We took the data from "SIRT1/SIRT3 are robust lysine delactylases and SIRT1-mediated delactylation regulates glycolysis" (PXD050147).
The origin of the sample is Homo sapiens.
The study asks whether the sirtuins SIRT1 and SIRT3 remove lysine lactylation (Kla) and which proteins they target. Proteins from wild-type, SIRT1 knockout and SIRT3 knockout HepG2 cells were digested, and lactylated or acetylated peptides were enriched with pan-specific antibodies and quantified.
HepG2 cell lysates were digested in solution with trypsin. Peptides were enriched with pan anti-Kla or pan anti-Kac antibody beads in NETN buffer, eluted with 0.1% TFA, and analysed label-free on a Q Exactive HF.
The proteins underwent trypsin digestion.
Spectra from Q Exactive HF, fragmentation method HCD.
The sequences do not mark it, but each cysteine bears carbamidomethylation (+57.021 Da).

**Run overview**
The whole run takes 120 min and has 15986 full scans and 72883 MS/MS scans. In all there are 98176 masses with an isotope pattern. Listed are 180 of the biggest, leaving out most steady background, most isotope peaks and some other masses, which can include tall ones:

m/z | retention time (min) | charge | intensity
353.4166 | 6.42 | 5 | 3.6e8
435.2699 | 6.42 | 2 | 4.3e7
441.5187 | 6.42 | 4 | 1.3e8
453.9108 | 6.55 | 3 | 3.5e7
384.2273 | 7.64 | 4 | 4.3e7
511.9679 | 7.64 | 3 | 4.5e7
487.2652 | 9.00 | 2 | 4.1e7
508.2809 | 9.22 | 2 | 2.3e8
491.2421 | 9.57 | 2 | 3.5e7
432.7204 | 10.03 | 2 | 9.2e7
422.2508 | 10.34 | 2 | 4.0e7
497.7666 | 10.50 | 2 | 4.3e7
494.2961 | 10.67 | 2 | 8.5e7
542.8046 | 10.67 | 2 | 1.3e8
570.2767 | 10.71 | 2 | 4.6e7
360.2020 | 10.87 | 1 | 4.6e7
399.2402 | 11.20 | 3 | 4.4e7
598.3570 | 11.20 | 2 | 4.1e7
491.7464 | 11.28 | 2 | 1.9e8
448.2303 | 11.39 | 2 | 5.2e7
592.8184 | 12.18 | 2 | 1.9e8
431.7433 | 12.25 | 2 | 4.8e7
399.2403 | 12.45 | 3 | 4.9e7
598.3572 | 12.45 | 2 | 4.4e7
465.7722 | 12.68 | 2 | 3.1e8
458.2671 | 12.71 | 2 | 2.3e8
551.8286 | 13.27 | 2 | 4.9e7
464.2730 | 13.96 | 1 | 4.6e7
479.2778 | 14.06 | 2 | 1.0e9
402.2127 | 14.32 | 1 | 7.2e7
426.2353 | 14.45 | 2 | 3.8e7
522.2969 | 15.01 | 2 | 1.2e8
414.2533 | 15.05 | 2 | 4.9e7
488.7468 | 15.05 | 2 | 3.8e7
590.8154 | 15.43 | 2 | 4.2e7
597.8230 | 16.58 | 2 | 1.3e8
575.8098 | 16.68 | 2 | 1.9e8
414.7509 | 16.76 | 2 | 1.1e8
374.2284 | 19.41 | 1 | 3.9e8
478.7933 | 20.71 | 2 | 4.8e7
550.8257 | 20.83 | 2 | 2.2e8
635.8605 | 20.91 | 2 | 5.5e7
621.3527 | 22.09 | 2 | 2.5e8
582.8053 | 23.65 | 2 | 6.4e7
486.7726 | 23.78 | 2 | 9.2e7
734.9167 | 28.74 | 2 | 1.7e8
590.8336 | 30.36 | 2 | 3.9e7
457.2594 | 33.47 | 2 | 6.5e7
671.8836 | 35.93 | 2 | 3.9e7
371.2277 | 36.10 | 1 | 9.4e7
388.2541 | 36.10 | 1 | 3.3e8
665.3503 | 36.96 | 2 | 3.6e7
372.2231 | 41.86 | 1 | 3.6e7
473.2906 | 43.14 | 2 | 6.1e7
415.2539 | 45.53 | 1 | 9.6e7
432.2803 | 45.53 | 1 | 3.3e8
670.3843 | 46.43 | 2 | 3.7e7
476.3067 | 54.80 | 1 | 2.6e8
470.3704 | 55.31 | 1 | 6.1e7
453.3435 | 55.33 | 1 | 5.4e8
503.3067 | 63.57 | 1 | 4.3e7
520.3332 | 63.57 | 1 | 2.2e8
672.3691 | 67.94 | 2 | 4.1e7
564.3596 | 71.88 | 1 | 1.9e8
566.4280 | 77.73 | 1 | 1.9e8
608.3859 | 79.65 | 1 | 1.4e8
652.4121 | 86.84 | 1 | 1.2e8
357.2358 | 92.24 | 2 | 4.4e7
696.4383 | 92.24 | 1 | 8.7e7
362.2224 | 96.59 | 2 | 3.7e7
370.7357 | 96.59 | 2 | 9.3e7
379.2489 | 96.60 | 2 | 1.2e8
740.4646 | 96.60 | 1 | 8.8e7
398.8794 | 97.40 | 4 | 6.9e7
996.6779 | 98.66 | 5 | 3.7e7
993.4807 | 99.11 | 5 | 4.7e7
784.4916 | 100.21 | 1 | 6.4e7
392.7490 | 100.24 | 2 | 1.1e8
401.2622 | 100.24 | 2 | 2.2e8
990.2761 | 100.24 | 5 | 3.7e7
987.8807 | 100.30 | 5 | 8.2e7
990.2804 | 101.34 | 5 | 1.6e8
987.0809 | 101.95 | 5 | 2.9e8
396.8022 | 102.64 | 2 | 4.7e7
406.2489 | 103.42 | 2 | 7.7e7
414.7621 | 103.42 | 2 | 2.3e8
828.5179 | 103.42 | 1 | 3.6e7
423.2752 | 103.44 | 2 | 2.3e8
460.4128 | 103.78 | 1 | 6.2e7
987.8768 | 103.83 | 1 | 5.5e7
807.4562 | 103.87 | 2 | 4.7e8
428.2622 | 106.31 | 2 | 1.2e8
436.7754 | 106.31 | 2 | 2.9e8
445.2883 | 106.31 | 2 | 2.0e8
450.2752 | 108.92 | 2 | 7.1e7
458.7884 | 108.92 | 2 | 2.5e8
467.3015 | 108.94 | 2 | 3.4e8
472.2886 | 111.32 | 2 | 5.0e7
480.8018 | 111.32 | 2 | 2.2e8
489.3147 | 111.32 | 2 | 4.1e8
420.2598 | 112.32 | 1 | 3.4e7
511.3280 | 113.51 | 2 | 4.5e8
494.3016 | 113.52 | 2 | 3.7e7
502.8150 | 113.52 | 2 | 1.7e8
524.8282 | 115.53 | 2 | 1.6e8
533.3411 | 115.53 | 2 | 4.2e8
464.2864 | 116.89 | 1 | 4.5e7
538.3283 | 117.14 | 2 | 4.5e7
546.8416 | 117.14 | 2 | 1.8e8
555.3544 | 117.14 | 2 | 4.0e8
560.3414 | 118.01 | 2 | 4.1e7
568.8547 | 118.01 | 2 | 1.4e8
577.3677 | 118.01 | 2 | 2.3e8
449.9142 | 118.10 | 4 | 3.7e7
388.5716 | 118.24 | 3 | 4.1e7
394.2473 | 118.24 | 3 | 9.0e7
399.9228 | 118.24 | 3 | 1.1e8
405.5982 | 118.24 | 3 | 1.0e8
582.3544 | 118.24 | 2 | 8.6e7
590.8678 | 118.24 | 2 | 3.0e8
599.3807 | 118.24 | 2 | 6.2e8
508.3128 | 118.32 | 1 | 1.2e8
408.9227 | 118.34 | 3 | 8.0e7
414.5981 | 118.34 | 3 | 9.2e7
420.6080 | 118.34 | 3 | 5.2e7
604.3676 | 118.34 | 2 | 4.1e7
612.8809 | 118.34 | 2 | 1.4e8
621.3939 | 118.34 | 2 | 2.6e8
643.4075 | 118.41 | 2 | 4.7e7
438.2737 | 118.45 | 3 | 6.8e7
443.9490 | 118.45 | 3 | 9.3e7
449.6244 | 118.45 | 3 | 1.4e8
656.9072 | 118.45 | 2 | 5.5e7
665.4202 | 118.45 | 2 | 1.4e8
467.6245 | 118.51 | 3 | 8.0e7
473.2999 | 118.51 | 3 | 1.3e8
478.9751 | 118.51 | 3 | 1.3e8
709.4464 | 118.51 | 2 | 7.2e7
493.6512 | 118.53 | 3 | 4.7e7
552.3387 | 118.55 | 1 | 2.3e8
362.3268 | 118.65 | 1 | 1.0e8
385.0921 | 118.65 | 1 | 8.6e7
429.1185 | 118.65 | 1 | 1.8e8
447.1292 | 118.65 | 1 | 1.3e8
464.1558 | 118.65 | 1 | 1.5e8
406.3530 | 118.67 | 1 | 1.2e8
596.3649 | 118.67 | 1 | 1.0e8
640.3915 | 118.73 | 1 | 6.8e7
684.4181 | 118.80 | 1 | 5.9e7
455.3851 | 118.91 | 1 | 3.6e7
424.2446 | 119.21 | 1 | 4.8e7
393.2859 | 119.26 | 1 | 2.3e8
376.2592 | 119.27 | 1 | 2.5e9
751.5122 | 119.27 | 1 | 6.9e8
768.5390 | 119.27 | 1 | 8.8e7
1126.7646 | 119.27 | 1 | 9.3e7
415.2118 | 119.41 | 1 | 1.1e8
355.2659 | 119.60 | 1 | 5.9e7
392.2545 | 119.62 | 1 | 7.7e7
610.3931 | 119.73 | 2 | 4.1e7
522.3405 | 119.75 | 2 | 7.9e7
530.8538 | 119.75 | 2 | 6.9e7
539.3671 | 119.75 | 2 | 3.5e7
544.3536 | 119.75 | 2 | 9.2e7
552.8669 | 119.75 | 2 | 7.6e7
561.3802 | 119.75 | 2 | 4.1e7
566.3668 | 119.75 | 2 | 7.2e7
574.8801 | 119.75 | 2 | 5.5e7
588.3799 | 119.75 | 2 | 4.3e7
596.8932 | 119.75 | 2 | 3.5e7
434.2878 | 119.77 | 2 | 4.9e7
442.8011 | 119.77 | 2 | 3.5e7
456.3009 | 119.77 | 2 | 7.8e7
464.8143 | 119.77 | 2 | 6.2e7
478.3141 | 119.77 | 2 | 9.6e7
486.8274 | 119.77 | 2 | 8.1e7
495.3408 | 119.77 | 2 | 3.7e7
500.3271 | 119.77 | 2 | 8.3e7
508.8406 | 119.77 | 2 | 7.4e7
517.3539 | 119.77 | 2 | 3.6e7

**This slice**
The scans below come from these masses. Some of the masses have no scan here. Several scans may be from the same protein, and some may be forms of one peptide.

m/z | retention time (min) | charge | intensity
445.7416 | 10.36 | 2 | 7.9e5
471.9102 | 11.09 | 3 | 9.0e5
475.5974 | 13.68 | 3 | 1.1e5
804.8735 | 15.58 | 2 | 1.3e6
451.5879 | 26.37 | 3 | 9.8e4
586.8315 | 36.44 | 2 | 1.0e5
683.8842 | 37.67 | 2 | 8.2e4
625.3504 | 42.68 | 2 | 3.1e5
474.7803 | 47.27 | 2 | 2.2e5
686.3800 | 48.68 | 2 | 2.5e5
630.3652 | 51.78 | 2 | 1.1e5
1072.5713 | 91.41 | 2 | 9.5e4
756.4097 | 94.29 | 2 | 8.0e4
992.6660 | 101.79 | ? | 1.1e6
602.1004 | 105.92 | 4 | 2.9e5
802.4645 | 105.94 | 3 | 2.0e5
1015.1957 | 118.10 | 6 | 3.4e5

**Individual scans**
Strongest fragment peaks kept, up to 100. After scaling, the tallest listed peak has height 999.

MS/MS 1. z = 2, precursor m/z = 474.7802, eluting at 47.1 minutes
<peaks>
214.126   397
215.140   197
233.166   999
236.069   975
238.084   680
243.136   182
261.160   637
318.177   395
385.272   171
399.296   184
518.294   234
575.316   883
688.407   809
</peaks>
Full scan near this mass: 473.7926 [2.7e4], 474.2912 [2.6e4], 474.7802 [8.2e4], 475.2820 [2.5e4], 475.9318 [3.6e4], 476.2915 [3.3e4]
Proposed peptides:
  FLIGK(+72.02)GGGK - more likely than not, 65%
  FLIGKGGGK(+72.02) - less likely, 5%
Source protein: Vigilin (HDLBP, Q00341), if the peptide is right
Peak annotations, taking the likeliest candidate:
318.177: y4
518.294: y5
575.316: y6
261.160: b2
688.407: b6
233.166: a2

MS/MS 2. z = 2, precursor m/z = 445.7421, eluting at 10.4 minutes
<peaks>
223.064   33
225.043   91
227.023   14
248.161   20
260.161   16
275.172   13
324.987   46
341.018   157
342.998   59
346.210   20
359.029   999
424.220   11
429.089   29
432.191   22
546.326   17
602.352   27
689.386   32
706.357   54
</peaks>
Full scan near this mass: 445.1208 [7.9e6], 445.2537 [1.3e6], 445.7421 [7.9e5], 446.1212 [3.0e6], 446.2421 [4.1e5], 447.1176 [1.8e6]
Proposed peptides:
  AICK(+72.02)AAGK - about even, 40%
Source protein: WD repeat-containing protein 3 (WDR3, Q9UNX4), if the peptide is right
Peak annotations:
275.172: y3
346.210: y4
546.326: y5
706.357: y6

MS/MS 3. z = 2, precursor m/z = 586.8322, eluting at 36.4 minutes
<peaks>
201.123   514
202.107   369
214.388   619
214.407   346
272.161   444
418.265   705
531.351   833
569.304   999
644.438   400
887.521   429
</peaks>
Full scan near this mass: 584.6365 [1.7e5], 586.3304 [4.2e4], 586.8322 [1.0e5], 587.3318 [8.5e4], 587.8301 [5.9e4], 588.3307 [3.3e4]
Proposed peptides:
  VGENEIIAK(+72.02)K - less likely, 35%
Source protein: U6 snRNA (guanine-N(2))-methyltransferase THUMPD2 (THUMPD2, Q9BTF0), if the peptide is right
Peak annotations:
418.265: y3
531.351: y4
644.438: y5
887.521: y7
272.161: internal AK(+72.02)

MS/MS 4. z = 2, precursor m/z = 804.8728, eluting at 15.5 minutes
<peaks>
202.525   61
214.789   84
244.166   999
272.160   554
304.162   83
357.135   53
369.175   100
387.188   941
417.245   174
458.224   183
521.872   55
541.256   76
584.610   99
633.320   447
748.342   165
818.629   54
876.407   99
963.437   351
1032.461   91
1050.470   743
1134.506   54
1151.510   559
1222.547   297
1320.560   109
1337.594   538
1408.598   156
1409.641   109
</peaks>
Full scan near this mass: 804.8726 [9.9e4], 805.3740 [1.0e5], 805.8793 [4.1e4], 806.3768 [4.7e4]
Proposed peptides:
  K(+72.02)ADATSSQDSELER - highly likely, 90%
Source protein: Protein phosphatase EYA3 (EYA3, Q99504)
Peak annotations:
304.162: y2
417.245: y3
633.320: y5
748.342: y6
876.407: y7
963.437: y8
1050.470: y9
1151.510: y10
1222.547: y11
1337.594: y12
272.160: b2
387.188: b3
458.224: b4
1032.461: y9-H2O
1134.506: y10-NH3
1320.560: y12-NH3
369.175: b3-H2O
541.256: b5-H2O
244.166: a2

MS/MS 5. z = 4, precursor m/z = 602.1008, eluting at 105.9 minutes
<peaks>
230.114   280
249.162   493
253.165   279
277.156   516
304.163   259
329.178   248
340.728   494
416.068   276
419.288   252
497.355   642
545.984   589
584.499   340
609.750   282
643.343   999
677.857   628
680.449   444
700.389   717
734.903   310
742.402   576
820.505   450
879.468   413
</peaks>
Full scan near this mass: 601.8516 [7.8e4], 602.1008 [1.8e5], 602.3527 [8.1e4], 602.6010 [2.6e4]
Proposed peptides:
  IRPIK(+72.02)ASVITQVFHVPLEER at M+1 - about even, 40%
Source protein: Vigilin (HDLBP, Q00341), if the peptide is right
Peak annotations:
304.163: y2
643.343: y5
742.402: y6
879.468: y7
677.857: y11++
680.449: b5
340.728: b5++
253.165: b2-NH3
820.505: b7-H2O
230.114: internal TQ

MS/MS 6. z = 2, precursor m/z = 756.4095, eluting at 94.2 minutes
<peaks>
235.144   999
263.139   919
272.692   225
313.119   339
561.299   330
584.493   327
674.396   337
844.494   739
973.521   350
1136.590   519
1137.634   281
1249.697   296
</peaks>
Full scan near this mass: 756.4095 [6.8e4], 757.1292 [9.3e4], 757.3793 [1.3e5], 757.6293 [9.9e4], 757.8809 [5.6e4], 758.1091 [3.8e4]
Proposed peptides:
  VYLYEGLLGK(+72.02)ER - highly likely, 85%
Source protein: Isoform 2 of MAP kinase-activating death domain protein (MADD, Q8WXG6-2) (or a close relative)
Peak annotations:
561.299: y4
674.396: y5
844.494: y7
973.521: y8
1136.590: y9
1249.697: y10
263.139: b2
235.144: a2

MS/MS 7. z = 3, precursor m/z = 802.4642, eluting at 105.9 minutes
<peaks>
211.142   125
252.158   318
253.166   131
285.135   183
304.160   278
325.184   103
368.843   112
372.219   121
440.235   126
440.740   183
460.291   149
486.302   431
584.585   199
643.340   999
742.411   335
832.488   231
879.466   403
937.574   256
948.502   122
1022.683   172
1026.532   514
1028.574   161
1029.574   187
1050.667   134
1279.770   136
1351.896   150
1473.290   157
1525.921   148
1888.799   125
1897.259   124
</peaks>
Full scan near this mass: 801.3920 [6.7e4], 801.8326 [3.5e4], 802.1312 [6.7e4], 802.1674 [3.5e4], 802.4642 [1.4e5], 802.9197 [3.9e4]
Proposed peptides:
  IRPIK(+72.02)ASVITQVFHVPLEER at M+1 - about even, 40%
Source protein: Vigilin (HDLBP, Q00341), if the peptide is right
Peak annotations:
304.160: y2
643.340: y5
742.411: y6
879.466: y7
440.235: y7++
1026.532: y8
937.574: b8
1050.667: b9
1279.770: b11
1525.921: b13
253.166: b2-NH3
460.291: b8-H2O++
211.142: internal PI
285.135: internal FH
440.740: y7++ 13C

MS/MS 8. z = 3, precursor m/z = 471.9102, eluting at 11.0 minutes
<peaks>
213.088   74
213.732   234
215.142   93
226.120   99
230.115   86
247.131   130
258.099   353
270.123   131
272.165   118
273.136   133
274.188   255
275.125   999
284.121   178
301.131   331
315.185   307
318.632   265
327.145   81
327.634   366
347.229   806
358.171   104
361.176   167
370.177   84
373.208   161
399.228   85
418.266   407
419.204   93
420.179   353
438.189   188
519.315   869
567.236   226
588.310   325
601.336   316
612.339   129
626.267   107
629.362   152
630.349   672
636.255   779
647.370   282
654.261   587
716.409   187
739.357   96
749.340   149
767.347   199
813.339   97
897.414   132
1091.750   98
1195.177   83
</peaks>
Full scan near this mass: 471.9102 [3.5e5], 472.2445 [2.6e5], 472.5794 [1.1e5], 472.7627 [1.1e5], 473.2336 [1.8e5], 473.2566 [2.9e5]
Proposed peptides:
  HHYESLQTAK(+72.02)K - more likely than not, 75%
  HHYESLQTAKK(+72.02) - less likely, 15%
Source protein: Myc box-dependent-interacting protein 1 (BIN1, O00499)
Peak annotations, taking the likeliest candidate:
347.229: y2
418.266: y3
519.315: y4
647.370: y5
275.125: b2
438.189: b3
567.236: b4
284.121: b4++
654.261: b5
327.634: b5++
767.347: b6
629.362: y5-H2O
630.349: y5-NH3
315.185: y5-H2O++
420.179: b3-H2O
636.255: b5-H2O
318.632: b5-H2O++
749.340: b6-H2O
247.131: a2
626.267: a5
739.357: a6
230.115: internal QT
273.136: internal HY-CO
301.131: internal HY
373.208: internal TAK(+72.02)

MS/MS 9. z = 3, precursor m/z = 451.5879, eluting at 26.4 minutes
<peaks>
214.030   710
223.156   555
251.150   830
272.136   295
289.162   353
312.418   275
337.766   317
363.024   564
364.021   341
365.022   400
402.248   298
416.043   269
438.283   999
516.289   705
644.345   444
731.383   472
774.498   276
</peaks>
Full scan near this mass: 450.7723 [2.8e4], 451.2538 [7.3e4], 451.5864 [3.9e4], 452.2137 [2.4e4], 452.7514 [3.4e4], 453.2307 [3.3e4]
Proposed peptides:
  HLIGK(+72.02)SGANINR at M+1 - highly likely, 90%
Source protein: Vigilin (HDLBP, Q00341)
Peak annotations:
289.162: y2
402.248: y3
516.289: y4
644.345: y6
731.383: y7
251.150: b2
272.136: y2-NH3
223.156: a2

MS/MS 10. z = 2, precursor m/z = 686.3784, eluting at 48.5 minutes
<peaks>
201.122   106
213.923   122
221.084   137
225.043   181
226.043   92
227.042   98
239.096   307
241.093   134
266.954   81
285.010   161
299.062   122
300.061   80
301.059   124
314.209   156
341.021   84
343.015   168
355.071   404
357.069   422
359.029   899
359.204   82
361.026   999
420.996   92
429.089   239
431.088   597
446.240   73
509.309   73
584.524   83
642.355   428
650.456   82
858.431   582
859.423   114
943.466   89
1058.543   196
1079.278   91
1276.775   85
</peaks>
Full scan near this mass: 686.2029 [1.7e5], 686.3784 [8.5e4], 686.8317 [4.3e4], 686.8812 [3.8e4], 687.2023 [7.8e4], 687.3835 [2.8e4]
Proposed peptides:
  TVLISSEGK(+72.02)THK - less likely, 35%
Source protein: Titin (TTN, Q8WZ42), if the peptide is right
Peak annotations:
642.355: y5
858.431: y7
1058.543: y9
201.122: b2
314.209: b3

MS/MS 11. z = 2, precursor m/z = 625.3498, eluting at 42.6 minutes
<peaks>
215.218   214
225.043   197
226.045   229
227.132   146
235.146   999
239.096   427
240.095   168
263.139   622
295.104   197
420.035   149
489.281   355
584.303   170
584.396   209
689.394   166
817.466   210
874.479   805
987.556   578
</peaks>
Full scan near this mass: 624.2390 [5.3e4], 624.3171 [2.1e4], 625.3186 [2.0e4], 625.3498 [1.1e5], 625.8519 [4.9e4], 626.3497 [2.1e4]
Proposed peptides:
  YVIGQK(+72.02)GSGIR - more likely than not, 75%
Source protein: Vigilin (HDLBP, Q00341), if the peptide is right
Peak annotations:
489.281: y5
689.394: y6
817.466: y7
874.479: y8
987.556: y9
263.139: b2
235.146: a2

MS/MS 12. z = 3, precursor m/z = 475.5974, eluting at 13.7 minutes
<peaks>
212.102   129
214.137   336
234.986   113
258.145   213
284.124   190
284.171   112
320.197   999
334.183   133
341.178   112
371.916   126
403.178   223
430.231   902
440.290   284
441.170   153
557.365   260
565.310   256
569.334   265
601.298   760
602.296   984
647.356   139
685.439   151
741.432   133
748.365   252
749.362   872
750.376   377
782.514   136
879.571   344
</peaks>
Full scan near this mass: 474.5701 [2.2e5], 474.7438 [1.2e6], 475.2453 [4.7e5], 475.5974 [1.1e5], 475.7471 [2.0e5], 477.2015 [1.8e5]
Proposed peptides:
  SAEGSNPPKPLK(+72.02)K - less likely, 35%
Source protein: Retinoblastoma-associated protein (RB1, P06400), if the peptide is right
Peak annotations:
557.365: y4
782.514: y6
879.571: y7
440.290: y7++
569.334: y10++

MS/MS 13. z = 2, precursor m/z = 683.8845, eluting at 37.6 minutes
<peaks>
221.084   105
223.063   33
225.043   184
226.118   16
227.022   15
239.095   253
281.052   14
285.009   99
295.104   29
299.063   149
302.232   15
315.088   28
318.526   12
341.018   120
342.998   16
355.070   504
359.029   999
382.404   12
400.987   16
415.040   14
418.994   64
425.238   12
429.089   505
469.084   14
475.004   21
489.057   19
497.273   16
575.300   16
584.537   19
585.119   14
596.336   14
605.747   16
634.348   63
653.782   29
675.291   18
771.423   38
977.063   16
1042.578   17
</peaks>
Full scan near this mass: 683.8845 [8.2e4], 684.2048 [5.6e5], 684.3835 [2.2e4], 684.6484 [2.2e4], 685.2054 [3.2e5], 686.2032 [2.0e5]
Proposed peptides:
  VPQAK(+72.02)PVAVEEK - less likely, 25%
  VPQAKPVAVEEK(+72.02) - less likely, 10%
Source protein: Coiled-coil domain-containing protein 12 (CCDC12, Q8WUD4), if the peptide is right
Peak annotations, taking the likeliest candidate:
575.300: y5
771.423: y7
1042.578: y9
634.348: y11++
596.336: b5

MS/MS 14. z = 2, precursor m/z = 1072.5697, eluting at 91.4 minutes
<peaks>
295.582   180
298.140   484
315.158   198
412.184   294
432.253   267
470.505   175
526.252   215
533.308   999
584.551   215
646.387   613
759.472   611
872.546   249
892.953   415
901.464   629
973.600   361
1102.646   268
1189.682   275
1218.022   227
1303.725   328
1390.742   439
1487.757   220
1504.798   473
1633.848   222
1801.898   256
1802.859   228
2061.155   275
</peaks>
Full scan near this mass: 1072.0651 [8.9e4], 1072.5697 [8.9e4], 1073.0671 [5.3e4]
Proposed peptides:
  IDLPAENSNSETIIITGK(+72.02)R at M+1 - highly likely, 90%
Source protein: Vigilin (HDLBP, Q00341)
Peak annotations:
432.253: y3
533.308: y4
646.387: y5
759.472: y6
872.546: y7
973.600: y8
1102.646: y9
1189.682: y10
1303.725: y11
1390.742: y12
1504.798: y13
1633.848: y14
1801.898: y16
901.464: y16++
1487.757: y13-NH3
892.953: y16-NH3++
298.140: internal PAE
412.184: internal PAEN

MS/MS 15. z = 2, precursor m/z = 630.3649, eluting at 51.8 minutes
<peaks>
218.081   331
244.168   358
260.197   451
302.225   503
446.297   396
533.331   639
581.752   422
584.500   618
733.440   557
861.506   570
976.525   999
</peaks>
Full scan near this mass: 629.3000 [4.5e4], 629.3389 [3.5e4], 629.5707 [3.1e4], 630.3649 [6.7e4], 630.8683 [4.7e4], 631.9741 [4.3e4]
Proposed peptides:
  ALVDQK(+72.02)SSVIK - highly likely, 90%
Source protein: Isoform 2 of MAP kinase-activating death domain protein (MADD, Q8WXG6-2) (or a close relative)
Peak annotations:
260.197: y2
446.297: y4
533.331: y5
733.440: y6
861.506: y7
976.525: y8

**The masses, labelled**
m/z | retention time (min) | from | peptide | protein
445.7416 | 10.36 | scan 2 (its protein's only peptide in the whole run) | AICK(+72.02)AAGK (only a guess) | WDR3, if the peptide is right (rests on one peptide)
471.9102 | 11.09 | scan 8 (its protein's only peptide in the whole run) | HHYESLQTAK(+72.02)K (site uncertain) | BIN1 (rests on one peptide)
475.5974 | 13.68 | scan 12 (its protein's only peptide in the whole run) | SAEGSNPPKPLK(+72.02)K (only a guess) | RB1, if the peptide is right (rests on one peptide)
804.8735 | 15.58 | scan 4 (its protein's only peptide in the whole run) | K(+72.02)ADATSSQDSELER | EYA3 (rests on one peptide)
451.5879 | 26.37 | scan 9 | HLIGK(+72.02)SGANINR at M+1 | HDLBP
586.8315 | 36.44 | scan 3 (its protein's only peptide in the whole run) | VGENEIIAK(+72.02)K (only a guess) | THUMPD2, if the peptide is right (rests on one peptide)
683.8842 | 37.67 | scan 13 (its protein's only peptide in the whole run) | VPQAK(+72.02)PVAVEEK (only a guess) | CCDC12, if the peptide is right (rests on one peptide)
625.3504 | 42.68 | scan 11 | YVIGQK(+72.02)GSGIR (uncertain) | HDLBP, if the peptide is right
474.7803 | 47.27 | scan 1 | FLIGK(+72.02)GGGK (uncertain) | HDLBP, if the peptide is right
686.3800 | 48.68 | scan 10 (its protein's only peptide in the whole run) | TVLISSEGK(+72.02)THK (only a guess) | TTN, if the peptide is right (rests on one peptide)
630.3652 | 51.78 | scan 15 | ALVDQK(+72.02)SSVIK | MADD (or a close relative)
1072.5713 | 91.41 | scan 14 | IDLPAENSNSETIIITGK(+72.02)R at M+1 | HDLBP
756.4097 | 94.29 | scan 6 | VYLYEGLLGK(+72.02)ER | MADD (or a close relative)
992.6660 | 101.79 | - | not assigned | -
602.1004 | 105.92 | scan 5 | IRPIK(+72.02)ASVITQVFHVPLEER at M+1 (only a guess) | HDLBP, if the peptide is right
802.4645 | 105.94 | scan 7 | IRPIK(+72.02)ASVITQVFHVPLEER at M+1 (only a guess) | HDLBP, if the peptide is right
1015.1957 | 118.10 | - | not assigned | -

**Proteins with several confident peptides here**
- Scans 6 and 15: 2 peptides of Isoform 2 of MAP kinase-activating death domain protein (MADD, Q8WXG6-2). These scans cover residues 909-919 and 1264-1275 of its 1608 residues. Each could also come from a close relative.
- Scans 9 and 14: 2 peptides of Vigilin (HDLBP, Q00341). These scans cover residues 449-460 and 615-633 of its 1268 residues. Scans 1, 5, 7 and 11 may belong here too.